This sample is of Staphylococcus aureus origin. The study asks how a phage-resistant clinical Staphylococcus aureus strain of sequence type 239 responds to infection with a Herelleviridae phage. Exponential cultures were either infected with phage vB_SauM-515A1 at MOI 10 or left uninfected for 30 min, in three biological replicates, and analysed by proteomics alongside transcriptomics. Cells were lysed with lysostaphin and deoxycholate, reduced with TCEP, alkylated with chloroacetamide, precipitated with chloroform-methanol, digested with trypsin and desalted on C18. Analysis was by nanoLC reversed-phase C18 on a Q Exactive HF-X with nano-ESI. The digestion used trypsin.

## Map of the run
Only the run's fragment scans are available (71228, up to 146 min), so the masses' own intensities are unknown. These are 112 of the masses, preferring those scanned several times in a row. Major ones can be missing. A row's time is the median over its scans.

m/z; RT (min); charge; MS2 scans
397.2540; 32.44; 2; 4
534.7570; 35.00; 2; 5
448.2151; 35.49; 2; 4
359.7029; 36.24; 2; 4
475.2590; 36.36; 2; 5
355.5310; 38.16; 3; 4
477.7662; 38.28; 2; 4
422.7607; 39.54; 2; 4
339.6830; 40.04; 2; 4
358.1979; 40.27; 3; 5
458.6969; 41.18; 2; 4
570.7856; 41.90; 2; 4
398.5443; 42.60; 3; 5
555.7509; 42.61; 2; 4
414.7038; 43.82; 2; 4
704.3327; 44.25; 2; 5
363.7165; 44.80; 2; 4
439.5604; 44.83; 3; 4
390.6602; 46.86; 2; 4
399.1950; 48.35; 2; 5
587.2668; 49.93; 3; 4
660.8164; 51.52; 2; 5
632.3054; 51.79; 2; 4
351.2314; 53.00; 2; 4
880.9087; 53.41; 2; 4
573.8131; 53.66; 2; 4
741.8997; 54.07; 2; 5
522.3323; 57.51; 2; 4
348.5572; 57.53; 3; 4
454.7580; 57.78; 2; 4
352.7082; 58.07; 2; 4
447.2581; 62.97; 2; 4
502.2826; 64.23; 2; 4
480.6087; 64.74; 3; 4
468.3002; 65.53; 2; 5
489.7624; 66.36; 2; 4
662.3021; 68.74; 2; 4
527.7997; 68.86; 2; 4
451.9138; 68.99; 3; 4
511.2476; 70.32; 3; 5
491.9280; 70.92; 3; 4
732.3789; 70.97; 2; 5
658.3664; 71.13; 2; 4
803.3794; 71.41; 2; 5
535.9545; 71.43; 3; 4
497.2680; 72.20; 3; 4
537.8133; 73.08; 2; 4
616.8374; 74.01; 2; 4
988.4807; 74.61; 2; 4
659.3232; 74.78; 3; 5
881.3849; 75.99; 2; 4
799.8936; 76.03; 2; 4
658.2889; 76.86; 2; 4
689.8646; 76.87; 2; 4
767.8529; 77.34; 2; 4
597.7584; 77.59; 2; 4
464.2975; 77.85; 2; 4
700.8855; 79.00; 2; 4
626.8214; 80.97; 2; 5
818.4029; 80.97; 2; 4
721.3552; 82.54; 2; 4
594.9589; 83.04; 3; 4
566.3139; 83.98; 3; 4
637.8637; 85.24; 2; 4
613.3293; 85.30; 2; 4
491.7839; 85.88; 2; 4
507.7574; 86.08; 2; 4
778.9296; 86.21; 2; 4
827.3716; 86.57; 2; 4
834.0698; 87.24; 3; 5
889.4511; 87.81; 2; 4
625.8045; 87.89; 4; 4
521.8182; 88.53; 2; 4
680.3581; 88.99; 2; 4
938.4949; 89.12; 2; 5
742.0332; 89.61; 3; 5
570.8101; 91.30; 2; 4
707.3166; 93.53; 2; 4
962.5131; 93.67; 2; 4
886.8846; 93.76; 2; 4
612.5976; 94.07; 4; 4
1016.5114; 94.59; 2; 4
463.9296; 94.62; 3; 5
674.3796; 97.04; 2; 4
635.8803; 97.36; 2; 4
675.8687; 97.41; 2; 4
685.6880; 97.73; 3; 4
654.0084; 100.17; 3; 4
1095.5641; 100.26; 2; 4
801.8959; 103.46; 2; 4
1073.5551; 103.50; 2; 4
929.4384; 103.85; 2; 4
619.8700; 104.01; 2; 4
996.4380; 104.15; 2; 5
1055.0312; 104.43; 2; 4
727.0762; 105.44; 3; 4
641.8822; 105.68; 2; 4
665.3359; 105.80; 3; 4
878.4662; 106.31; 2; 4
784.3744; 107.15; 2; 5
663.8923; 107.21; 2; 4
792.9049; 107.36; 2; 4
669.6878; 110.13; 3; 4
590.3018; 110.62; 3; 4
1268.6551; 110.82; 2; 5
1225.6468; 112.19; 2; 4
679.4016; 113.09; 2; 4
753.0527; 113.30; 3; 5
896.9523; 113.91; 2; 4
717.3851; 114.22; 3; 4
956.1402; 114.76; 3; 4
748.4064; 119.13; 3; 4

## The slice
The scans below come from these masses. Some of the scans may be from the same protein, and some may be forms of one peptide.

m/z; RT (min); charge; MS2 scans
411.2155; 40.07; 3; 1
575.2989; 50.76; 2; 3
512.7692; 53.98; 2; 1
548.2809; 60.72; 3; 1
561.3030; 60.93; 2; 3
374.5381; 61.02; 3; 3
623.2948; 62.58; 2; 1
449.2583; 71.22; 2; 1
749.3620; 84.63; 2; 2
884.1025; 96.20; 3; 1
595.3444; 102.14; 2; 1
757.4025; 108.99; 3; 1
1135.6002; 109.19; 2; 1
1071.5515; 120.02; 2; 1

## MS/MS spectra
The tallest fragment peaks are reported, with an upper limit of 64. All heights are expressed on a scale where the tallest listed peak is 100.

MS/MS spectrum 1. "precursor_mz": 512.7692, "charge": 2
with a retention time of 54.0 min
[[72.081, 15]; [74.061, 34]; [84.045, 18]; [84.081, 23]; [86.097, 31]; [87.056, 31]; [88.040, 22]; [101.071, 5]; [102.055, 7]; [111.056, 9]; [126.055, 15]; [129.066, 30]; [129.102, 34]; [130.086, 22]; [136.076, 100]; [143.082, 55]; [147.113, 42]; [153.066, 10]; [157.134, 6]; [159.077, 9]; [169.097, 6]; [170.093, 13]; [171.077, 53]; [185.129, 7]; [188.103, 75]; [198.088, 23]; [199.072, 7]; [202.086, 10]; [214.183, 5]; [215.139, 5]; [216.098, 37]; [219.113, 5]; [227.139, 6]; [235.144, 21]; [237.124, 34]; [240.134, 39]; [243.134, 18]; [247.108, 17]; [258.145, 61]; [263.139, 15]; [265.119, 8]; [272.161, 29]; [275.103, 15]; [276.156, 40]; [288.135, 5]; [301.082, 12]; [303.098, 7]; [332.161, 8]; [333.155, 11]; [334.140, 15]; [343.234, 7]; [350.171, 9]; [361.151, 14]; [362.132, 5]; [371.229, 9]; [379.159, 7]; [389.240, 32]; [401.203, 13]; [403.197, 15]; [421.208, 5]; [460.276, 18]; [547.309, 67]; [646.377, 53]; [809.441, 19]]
Interpretation: unassigned

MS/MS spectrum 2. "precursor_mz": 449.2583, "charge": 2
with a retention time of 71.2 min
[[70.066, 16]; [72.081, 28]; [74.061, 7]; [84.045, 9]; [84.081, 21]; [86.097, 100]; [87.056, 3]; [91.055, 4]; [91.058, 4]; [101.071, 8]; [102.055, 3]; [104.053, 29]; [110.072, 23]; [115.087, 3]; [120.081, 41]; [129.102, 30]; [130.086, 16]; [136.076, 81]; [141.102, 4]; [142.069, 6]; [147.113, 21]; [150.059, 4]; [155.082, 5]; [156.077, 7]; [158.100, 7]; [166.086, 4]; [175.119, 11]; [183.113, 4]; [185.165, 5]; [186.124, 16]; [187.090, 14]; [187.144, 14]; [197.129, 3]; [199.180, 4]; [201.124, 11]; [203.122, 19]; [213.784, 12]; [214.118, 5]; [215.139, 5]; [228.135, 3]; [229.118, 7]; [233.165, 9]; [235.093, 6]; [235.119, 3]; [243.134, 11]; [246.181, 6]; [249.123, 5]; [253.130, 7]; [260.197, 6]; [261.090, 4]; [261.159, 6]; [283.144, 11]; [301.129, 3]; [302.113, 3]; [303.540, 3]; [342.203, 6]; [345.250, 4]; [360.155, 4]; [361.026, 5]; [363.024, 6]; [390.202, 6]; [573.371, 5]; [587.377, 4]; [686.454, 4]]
Interpretation: YFIEVVK
Assignment confidence: fairly high
Lower-ranked matches: none found
From: LysR family transcriptional regulator (HH313_002634, A0ABD7A4G5)
Annotation: 72.081 -> imm V; 84.045 -> imm E-H2O; 84.081 -> imm K-NH3; 86.097 -> imm L/I; 102.055 -> imm E; 120.081 -> imm F; 129.102 -> y1-H2O; 130.086 -> y1-NH3; 136.076 -> imm Y; 147.113 -> y1; 201.124 -> internal-EV-CO; 215.139 -> internal-IE-CO; 229.118 -> internal-EV; 233.165 -> internal-FI-CO; 243.134 -> internal-IE; 246.181 -> y2; 261.159 -> internal-FI; 283.144 -> a2; 342.203 -> internal-IEV; 345.250 -> y3; 390.202 -> internal-FIE; 587.377 -> y5

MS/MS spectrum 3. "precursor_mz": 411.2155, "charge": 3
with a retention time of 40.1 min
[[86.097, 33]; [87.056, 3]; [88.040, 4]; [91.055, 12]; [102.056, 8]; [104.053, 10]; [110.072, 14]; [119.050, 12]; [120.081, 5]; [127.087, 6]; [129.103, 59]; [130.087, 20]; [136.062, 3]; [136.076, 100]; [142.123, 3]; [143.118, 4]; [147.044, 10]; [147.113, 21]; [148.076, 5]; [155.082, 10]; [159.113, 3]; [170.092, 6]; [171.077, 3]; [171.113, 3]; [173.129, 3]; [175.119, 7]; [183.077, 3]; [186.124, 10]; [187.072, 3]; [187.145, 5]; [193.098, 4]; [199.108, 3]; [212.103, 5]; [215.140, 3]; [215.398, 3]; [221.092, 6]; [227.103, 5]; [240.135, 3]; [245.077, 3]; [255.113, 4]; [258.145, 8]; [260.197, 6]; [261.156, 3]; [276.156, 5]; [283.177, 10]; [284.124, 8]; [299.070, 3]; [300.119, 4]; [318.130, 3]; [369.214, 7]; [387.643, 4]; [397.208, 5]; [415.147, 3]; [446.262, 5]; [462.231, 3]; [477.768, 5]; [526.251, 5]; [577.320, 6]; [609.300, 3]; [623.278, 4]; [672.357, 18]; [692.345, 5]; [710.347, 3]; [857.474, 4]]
Interpretation: YGGPGKPEGLEK
Assignment confidence: high
Lower-ranked matches: none found
From: Putative aldehyde dehydrogenase (SAV2122, Q99SD6)
Annotation: 86.097 -> imm L/I; 102.056 -> imm E; 127.087 -> internal-GP-CO; 129.103 -> y1-H2O; 130.087 -> y1-NH3; 136.076 -> imm Y; 143.118 -> internal-GL-CO; 147.113 -> y1; 155.082 -> internal-GP; 171.113 -> internal-GL; 186.124 -> internal-GK; 187.072 -> internal-EG; 193.098 -> a2; 199.108 -> internal-PE-CO; 212.103 -> internal-GGP; 221.092 -> b2; 227.103 -> internal-PE; 258.145 -> y2-H2O; 276.156 -> y2; 283.177 -> internal-PGK; 284.124 -> internal-PEG; 397.208 -> internal-PEGL; 446.262 -> y4; 477.768 -> y9^2; 526.251 -> internal-PEGLE; 672.357 -> y6; 857.474 -> y8

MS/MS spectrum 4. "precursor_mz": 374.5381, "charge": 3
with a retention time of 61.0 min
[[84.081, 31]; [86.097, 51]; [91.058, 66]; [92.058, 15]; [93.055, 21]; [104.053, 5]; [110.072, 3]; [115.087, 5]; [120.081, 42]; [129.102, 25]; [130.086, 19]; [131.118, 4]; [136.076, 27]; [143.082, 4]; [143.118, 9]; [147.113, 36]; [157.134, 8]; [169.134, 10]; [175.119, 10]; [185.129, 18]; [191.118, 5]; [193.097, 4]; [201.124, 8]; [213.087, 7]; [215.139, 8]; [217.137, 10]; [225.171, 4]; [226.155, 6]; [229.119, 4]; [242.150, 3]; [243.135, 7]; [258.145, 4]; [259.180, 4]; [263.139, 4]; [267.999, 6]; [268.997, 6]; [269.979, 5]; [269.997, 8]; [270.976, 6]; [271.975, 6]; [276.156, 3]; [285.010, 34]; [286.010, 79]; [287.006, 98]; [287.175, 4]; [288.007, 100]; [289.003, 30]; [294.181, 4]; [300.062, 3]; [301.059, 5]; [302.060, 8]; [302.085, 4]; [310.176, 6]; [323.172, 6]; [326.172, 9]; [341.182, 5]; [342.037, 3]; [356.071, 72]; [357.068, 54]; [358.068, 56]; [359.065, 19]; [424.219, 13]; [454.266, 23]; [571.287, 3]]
Interpretation: KPDLPFGGYK
Assignment confidence: high
Lower-ranked matches: none found
From: Putative aldehyde dehydrogenase (SAV2122, Q99SD6)
Annotation: 84.081 -> imm K-NH3; 86.097 -> imm L/I; 120.081 -> imm F; 129.102 -> y1-H2O; 130.086 -> y1-NH3; 136.076 -> imm Y; 147.113 -> y1; 226.155 -> b2; 310.176 -> y2; 323.172 -> b3-H2O; 326.172 -> internal-PDL; 341.182 -> b3; 424.219 -> y4; 454.266 -> b4; 571.287 -> y5

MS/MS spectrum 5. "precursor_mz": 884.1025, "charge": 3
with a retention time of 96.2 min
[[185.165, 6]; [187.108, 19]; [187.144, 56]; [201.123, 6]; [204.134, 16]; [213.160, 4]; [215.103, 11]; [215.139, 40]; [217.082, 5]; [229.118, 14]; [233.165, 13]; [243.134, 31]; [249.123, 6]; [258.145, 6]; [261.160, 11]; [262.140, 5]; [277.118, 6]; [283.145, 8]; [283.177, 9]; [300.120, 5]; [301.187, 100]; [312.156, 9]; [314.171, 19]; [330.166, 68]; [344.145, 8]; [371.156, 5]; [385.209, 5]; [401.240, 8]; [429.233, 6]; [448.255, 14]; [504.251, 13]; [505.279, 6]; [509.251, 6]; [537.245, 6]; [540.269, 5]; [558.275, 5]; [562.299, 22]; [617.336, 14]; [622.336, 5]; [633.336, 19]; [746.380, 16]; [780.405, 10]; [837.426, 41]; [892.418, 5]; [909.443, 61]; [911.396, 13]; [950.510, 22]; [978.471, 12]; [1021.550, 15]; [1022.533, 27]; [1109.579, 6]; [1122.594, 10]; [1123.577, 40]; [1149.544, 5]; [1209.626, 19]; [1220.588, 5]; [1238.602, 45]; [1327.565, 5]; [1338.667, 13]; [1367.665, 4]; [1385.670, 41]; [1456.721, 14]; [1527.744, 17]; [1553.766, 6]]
Interpretation: no peptide assigned

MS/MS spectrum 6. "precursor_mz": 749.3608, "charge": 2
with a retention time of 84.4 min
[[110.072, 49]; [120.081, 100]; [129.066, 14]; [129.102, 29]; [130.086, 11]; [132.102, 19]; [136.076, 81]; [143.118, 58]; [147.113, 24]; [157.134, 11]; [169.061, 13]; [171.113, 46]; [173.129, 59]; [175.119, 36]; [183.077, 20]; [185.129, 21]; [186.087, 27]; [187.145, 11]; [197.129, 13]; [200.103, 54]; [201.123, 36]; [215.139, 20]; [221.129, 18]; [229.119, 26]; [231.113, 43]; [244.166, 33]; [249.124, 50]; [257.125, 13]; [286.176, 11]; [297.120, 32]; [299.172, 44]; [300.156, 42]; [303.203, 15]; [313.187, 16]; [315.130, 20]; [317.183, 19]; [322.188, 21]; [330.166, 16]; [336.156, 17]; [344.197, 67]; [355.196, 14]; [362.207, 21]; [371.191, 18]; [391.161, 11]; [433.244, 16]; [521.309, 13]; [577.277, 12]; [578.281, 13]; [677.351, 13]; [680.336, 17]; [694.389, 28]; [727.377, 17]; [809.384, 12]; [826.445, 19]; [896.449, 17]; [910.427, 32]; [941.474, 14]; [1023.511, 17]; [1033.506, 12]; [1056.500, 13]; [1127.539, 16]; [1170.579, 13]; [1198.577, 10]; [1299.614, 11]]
Interpretation: AVEAADDVYLEFR
Assignment confidence: fairly high
Lower-ranked matches: none found
From: Putative aldehyde dehydrogenase (SAV2122, Q99SD6)
Annotation: 120.081 -> imm F; 136.076 -> imm Y; 143.118 -> a2; 171.113 -> b2; 175.119 -> y1; 300.156 -> b3; 322.188 -> y2; 371.191 -> b4; 727.377 -> y5; 826.445 -> y6; 941.474 -> y7; 1056.500 -> y8; 1127.539 -> y9; 1198.577 -> y10

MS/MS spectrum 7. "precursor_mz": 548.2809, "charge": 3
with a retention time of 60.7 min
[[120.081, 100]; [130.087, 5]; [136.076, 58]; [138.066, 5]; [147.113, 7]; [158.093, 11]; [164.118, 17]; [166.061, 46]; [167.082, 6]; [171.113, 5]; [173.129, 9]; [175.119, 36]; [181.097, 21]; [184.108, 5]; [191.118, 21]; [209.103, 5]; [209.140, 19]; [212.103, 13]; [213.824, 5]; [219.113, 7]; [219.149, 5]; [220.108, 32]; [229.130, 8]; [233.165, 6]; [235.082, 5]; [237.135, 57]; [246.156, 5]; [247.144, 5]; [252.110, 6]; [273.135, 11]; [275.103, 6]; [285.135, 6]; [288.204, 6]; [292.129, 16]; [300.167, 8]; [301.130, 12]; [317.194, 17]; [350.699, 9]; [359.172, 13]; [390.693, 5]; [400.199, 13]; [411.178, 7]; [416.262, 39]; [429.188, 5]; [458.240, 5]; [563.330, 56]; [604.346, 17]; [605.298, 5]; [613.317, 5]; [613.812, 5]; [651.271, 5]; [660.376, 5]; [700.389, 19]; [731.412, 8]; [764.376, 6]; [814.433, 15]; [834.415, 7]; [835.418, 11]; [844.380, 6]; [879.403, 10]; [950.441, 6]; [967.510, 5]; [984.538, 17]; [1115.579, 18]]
Interpretation: VHYQMGLNHFVAAR
Assignment confidence: high
Lower-ranked matches: none found
From: Putative aldehyde dehydrogenase (SAV2122, Q99SD6)
Annotation: 120.081 -> imm F; 136.076 -> imm Y; 158.093 -> y1-NH3; 171.113 -> internal-GL; 175.119 -> y1; 209.140 -> a2; 219.149 -> internal-FV-CO; 229.130 -> y2-NH3; 237.135 -> b2; 246.156 -> y2; 247.144 -> internal-FV; 252.110 -> internal-NH; 273.135 -> internal-HY-CO; 285.135 -> internal-HF; 292.129 -> internal-YQ; 300.167 -> y3-NH3; 301.130 -> internal-HY; 317.194 -> y3; 350.699 -> y6^2; 400.199 -> b3; 416.262 -> y4; 429.188 -> internal-HYQ; 563.330 -> y5; 613.812 -> y11-NH3^2; 700.389 -> y6; 814.433 -> y7; 967.510 -> y9-NH3; 984.538 -> y9; 1115.579 -> y10

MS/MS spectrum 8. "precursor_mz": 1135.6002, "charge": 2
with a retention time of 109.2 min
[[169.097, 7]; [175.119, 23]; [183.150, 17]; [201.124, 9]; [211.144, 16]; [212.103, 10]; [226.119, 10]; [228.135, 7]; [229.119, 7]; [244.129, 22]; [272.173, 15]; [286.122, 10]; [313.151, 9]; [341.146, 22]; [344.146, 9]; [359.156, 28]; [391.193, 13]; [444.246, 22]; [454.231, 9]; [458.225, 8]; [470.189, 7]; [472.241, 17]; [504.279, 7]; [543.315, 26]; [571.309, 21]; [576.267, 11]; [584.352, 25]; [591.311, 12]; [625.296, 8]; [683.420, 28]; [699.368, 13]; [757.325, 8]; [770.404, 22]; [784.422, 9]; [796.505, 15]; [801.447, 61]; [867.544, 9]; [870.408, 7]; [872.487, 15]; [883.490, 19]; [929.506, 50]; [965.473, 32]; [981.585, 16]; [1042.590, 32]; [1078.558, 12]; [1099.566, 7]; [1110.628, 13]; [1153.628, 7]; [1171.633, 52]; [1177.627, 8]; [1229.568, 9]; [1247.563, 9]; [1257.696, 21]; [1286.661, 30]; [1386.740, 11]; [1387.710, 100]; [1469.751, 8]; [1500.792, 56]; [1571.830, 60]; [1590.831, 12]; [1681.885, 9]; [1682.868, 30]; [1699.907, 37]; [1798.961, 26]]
Interpretation: KDDIVQAITDELGAPLSLSER
Assignment confidence: high
Lower-ranked matches: none found
From: Putative aldehyde dehydrogenase (SAV2122, Q99SD6)
Annotation: 169.097 -> internal-AP; 175.119 -> y1; 183.150 -> internal-PL-CO; 201.124 -> internal-LS; 211.144 -> internal-PL; 226.119 -> b2-H2O; 228.135 -> internal-VQ; 229.119 -> internal-DI; 244.129 -> b2; 341.146 -> b3-H2O; 344.146 -> internal-DDI; 359.156 -> b3; 391.193 -> y3; 444.246 -> a4; 454.231 -> b4-H2O; 472.241 -> b4; 504.279 -> y4; 543.315 -> a5; 571.309 -> b5; 591.311 -> y5; 699.368 -> b6; 770.404 -> b7; 784.422 -> y7-NH3; 801.447 -> y7; 872.487 -> y8; 883.490 -> b8; 929.506 -> y9; 1042.590 -> y10; 1099.566 -> b10; 1153.628 -> y11-H2O; 1171.633 -> y11; 1286.661 -> y12; 1387.710 -> y13; 1469.751 -> b14; 1500.792 -> y14; 1571.830 -> y15; 1681.885 -> y16-H2O; 1682.868 -> y16-NH3; 1798.961 -> y17

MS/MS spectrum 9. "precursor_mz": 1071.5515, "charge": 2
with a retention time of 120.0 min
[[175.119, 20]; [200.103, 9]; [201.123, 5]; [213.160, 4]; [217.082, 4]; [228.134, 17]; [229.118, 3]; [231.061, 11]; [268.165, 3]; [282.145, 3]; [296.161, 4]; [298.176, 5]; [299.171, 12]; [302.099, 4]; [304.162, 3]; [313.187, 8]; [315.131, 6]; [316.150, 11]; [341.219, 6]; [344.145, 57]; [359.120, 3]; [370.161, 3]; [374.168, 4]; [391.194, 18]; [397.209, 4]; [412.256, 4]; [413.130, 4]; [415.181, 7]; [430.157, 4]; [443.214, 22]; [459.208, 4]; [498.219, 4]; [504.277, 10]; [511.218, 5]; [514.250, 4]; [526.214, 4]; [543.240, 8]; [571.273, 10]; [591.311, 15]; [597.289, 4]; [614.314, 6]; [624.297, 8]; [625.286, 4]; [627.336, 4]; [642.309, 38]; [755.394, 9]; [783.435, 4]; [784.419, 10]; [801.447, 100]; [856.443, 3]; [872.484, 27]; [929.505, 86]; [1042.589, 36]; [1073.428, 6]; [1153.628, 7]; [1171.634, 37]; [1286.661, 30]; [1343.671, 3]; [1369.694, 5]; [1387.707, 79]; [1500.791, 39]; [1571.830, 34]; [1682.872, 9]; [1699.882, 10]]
Against scan 8, this peptide measures about 128.10 Da lighter. Shared peaks include scan 8's y8, y9, y10, y11, y12, y13, y14 and y15. Shifted by that mass: scan 8's b3 to 231.061 (b2 here), b4 to 344.145 (b3 here), b5 to 443.214 (b4 here), b6 to 571.273 (b5 here), b7 to 642.309 (b6 here).
Interpretation: DDIVQAITDELGAPLSLSER
Assignment confidence: high
Lower-ranked matches: none found
From: Putative aldehyde dehydrogenase (SAV2122, Q99SD6)
Annotation: 175.119 -> y1; 200.103 -> internal-QA; 201.123 -> internal-LS; 213.160 -> internal-IV; 217.082 -> internal-TD; 228.134 -> internal-VQ; 229.118 -> internal-DI; 231.061 -> b2; 298.176 -> internal-PLS; 299.171 -> internal-VQA; 304.162 -> y2; 313.187 -> internal-QAI; 316.150 -> a3; 341.219 -> internal-IVQ; 344.145 -> b3; 374.168 -> y3-NH3; 391.194 -> y3; 412.256 -> internal-IVQA; 415.181 -> internal-DELG; 443.214 -> b4; 459.208 -> internal-ITDE; 504.277 -> y4; 571.273 -> b5; 591.311 -> y5; 614.314 -> a6; 624.297 -> b6-H2O; 625.286 -> b6-NH3; 627.336 -> internal-PLSLSE; 642.309 -> b6; 755.394 -> b7; 783.435 -> y7-H2O; 784.419 -> y7-NH3; 801.447 -> y7; 856.443 -> b8; 872.484 -> y8; 929.505 -> y9; 1042.589 -> y10; 1153.628 -> y11-H2O; 1171.634 -> y11; 1286.661 -> y12; 1369.694 -> y13-H2O; 1387.707 -> y13; 1500.791 -> y14; 1571.830 -> y15; 1682.872 -> y16-NH3; 1699.882 -> y16

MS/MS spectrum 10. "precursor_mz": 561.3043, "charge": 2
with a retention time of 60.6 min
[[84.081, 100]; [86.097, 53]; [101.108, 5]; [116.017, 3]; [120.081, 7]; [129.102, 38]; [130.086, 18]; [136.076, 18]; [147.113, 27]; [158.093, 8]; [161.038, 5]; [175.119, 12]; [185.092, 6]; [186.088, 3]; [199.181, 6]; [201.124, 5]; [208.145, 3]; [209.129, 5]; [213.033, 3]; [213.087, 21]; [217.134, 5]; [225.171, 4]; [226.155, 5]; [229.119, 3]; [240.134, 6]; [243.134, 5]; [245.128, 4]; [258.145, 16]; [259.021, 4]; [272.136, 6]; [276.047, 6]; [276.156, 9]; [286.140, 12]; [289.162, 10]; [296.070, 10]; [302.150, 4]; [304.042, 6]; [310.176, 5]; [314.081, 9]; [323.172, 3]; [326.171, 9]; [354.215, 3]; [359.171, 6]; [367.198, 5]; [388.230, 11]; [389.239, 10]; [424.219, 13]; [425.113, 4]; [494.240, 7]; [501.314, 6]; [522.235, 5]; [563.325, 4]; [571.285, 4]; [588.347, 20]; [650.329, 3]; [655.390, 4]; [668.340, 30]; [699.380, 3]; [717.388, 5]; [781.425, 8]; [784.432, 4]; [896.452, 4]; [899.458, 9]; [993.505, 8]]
Same neutral mass as scan 4, at another charge and at about the same time. Shared peaks include that scan's b2, y1, y2, y4 and y5.
Interpretation: KPDLPFGGYK
Assignment confidence: high
Lower-ranked matches: none found
From: Putative aldehyde dehydrogenase (SAV2122, Q99SD6)
Annotation: 84.081 -> imm K-NH3; 86.097 -> imm L/I; 101.108 -> a1; 120.081 -> imm F; 129.102 -> y1-H2O; 130.086 -> y1-NH3; 136.076 -> imm Y; 147.113 -> y1; 208.145 -> b2-H2O; 209.129 -> b2-NH3; 226.155 -> b2; 302.150 -> internal-PFG; 310.176 -> y2; 323.172 -> b3-H2O; 326.171 -> internal-PDL; 359.171 -> internal-PFGG; 367.198 -> y3; 424.219 -> y4; 522.235 -> internal-PFGGY; 571.285 -> y5; 668.340 -> y6; 781.425 -> y7; 896.452 -> y8; 993.505 -> y9

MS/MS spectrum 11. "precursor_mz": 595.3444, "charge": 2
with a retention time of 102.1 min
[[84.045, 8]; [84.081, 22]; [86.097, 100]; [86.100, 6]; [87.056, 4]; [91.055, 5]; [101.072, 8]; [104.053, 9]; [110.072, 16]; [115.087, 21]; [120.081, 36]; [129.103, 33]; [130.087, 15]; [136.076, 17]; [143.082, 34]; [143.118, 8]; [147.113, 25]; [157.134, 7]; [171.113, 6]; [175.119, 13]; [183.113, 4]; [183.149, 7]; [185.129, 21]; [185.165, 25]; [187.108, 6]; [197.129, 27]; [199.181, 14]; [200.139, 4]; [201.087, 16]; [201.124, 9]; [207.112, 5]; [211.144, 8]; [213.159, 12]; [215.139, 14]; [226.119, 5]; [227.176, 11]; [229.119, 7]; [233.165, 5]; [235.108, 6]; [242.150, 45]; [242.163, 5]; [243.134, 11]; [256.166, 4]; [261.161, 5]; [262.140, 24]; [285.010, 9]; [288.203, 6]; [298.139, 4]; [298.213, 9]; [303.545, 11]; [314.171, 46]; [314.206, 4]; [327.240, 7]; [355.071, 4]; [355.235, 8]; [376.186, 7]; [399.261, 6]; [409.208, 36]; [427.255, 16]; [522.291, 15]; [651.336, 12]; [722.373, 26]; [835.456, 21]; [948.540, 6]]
Interpretation: AAVILAEIFDK
Assignment confidence: high
Lower-ranked matches: none found
From: Putative aldehyde dehydrogenase (SAV2122, Q99SD6)
Annotation: 84.045 -> imm E-H2O; 84.081 -> imm K-NH3; 86.097 -> imm L/I; 115.087 -> a2; 120.081 -> imm F; 129.103 -> y1-H2O; 130.087 -> y1-NH3; 143.082 -> b2; 143.118 -> internal-AV-CO; 147.113 -> y1; 157.134 -> internal-LA-CO; 171.113 -> internal-AV; 185.129 -> internal-LA; 185.165 -> internal-VI-CO; 199.181 -> internal-IL-CO; 201.087 -> internal-AE; 213.159 -> internal-VI; 215.139 -> internal-EI-CO; 227.176 -> internal-IL; 233.165 -> internal-IF-CO; 242.150 -> b3; 243.134 -> internal-EI; 261.161 -> internal-IF; 262.140 -> y2; 298.213 -> internal-ILA; 314.171 -> internal-LAE; 327.240 -> a4; 355.235 -> b4; 376.186 -> internal-IFD; 409.208 -> y3; 427.255 -> internal-ILAE; 522.291 -> y4; 651.336 -> y5; 722.373 -> y6; 835.456 -> y7; 948.540 -> y8

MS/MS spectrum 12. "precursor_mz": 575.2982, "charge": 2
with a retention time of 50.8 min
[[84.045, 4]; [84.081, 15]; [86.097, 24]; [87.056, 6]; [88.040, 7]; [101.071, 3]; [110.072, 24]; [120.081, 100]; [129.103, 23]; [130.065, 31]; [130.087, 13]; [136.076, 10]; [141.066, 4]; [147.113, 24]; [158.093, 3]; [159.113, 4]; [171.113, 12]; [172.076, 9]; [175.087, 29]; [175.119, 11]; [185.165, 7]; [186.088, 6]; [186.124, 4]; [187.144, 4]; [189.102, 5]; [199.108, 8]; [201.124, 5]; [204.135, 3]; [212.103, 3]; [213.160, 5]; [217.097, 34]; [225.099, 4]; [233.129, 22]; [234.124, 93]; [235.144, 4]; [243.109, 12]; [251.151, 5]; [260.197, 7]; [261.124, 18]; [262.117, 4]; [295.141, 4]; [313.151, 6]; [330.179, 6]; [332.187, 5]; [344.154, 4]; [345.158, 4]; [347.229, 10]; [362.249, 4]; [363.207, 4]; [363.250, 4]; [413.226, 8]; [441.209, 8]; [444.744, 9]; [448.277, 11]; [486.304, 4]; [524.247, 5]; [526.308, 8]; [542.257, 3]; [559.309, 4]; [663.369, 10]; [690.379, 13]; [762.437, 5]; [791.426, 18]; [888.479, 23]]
Interpretation: NFPTNQTSLK
Assignment confidence: high
Lower-ranked matches: none found
From: Putative aldehyde dehydrogenase (SAV2122, Q99SD6)
Annotation: 84.045 -> imm Q-NH3; 84.081 -> imm K-NH3; 86.097 -> imm L/I; 87.056 -> a1; 101.071 -> imm Q; 120.081 -> imm F; 129.103 -> y1-H2O; 130.087 -> y1-NH3; 147.113 -> y1; 171.113 -> internal-PT-CO; 199.108 -> internal-PT; 201.124 -> internal-SL; 234.124 -> a2; 243.109 -> internal-NQ; 260.197 -> y2; 262.117 -> b2; 295.141 -> internal-PTN-H2O; 313.151 -> internal-PTN; 344.154 -> internal-TNQ; 347.229 -> y3; 441.209 -> internal-PTNQ; 444.744 -> y8^2; 448.277 -> y4; 542.257 -> internal-PTNQT; 559.309 -> y5-NH3; 690.379 -> y6; 791.426 -> y7; 888.479 -> y8

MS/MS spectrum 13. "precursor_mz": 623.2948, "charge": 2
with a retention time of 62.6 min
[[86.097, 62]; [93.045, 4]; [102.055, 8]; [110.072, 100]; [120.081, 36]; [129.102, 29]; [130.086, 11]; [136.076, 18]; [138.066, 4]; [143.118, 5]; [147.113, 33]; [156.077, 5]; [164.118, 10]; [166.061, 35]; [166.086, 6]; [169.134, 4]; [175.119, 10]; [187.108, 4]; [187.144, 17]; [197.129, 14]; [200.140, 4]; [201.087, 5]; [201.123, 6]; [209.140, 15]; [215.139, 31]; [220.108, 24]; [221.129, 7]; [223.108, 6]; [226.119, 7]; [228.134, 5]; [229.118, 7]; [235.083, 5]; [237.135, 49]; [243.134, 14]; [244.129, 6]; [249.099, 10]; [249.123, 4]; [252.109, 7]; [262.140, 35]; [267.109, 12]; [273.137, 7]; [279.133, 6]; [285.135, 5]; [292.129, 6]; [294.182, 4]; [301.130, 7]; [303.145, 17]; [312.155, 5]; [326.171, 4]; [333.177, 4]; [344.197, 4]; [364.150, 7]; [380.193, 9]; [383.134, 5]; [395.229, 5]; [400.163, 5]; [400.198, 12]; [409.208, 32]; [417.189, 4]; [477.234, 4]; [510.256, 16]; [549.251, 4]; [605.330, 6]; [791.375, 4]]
Relative to scan 7, the neutral mass is about 397.25 Da lighter. The peaks in common include scan 7's b2 and b3. Shifted by that mass: scan 7's y5 to 166.086 (y1 here), y6 to 303.145 (y2 here), y7 to 417.189 (y3 here).
Interpretation: VHYQMGLNHF
Assignment confidence: low
Lower-ranked matches: none found
From: Putative aldehyde dehydrogenase (SAV2122, Q99SD6), if the peptide is right
Annotation: 86.097 -> imm L/I; 110.072 -> imm H; 120.081 -> imm F; 136.076 -> imm Y; 166.086 -> y1; 209.140 -> a2; 237.135 -> b2; 285.135 -> y2-H2O; 303.145 -> y2; 400.163 -> y3-NH3; 400.198 -> b3; 417.189 -> y3

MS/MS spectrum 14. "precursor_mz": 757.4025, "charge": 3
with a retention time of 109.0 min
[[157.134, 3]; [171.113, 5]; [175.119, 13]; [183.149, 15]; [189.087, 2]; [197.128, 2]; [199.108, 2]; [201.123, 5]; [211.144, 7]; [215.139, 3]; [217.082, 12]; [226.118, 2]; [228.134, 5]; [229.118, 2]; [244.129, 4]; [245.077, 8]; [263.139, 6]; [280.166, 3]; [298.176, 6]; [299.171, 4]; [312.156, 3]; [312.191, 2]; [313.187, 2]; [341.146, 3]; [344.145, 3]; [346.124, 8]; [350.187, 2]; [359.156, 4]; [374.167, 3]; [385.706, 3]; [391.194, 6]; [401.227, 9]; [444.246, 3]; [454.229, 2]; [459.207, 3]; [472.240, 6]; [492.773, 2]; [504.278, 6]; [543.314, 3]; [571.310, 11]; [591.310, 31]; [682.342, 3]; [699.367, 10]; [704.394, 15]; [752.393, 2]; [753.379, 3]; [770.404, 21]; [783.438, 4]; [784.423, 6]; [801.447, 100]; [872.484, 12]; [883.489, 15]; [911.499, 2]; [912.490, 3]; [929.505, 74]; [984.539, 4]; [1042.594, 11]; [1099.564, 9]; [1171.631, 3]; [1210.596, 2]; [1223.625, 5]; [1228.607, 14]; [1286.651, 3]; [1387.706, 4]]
Same neutral mass as scan 8, in a different charge state and at about the same time. The peaks in common include scan 8's y5, y7, y8, y9, y10, y11, y12 and y13.
Interpretation: KDDIVQAITDELGAPLSLSER
Assignment confidence: high
Lower-ranked matches: none found
From: Putative aldehyde dehydrogenase (SAV2122, Q99SD6)
Annotation: 171.113 -> internal-LG; 175.119 -> y1; 183.149 -> internal-PL-CO; 189.087 -> internal-TD-CO; 197.128 -> internal-IT-H2O; 201.123 -> internal-LS; 211.144 -> internal-PL; 215.139 -> internal-IT; 217.082 -> internal-TD; 226.118 -> b2-H2O; 228.134 -> internal-VQ; 229.118 -> internal-DI; 244.129 -> b2; 245.077 -> internal-DE; 280.166 -> internal-PLS-H2O; 298.176 -> internal-PLS; 299.171 -> internal-VQA; 313.187 -> internal-QAI; 341.146 -> b3-H2O; 344.145 -> internal-DDI; 346.124 -> internal-TDE; 350.187 -> b6^2; 359.156 -> b3; 374.167 -> y3-NH3; 385.706 -> b7^2; 391.194 -> y3; 401.227 -> y7^2; 444.246 -> a4; 454.229 -> b4-H2O; 459.207 -> internal-ITDE; 472.240 -> b4; 492.773 -> b9^2; 504.278 -> y4; 543.314 -> a5; 571.310 -> b5; 591.310 -> y5; 682.342 -> b6-NH3; 699.367 -> b6; 704.394 -> y6; 752.393 -> b7-H2O; 753.379 -> b7-NH3; 770.404 -> b7; 783.438 -> y7-H2O; 784.423 -> y7-NH3; 801.447 -> y7; 872.484 -> y8; 883.489 -> b8; 911.499 -> y9-H2O; 929.505 -> y9; 984.539 -> b9; 1042.594 -> y10; 1099.564 -> b10; 1171.631 -> y11; 1210.596 -> b11-H2O; 1228.607 -> b11; 1286.651 -> y12; 1387.706 -> y13

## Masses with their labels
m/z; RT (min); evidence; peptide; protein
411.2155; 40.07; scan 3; YGGPGKPEGLEK; SAV2122
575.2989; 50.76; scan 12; NFPTNQTSLK; SAV2122
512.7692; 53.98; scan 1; no label; -
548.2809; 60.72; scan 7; VHYQMGLNHFVAAR; SAV2122
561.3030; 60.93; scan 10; KPDLPFGGYK; SAV2122
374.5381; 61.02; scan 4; KPDLPFGGYK; SAV2122
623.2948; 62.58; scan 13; VHYQMGLNHF (uncertain); SAV2122, if the peptide is right
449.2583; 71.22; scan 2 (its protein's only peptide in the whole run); YFIEVVK; LysR family transcriptional regulator (A0ABD7A4G5) (rests on one peptide)
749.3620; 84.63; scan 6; AVEAADDVYLEFR; SAV2122
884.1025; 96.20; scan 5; no label; -
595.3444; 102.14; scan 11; AAVILAEIFDK; SAV2122
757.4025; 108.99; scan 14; KDDIVQAITDELGAPLSLSER; SAV2122
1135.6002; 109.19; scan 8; KDDIVQAITDELGAPLSLSER; SAV2122
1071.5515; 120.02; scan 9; DDIVQAITDELGAPLSLSER; SAV2122

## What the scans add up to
- Scans 3, 4, 6, 7, 8, 9, 10, 11, 12 and 14: 8 peptides of Putative aldehyde dehydrogenase (SAV2122, Q99SD6). These scans cover residues 47-59, 81-115, 147-156, 178-188, 346-357 and 439-448 of its 475 residues. Scan 13 may belong here too.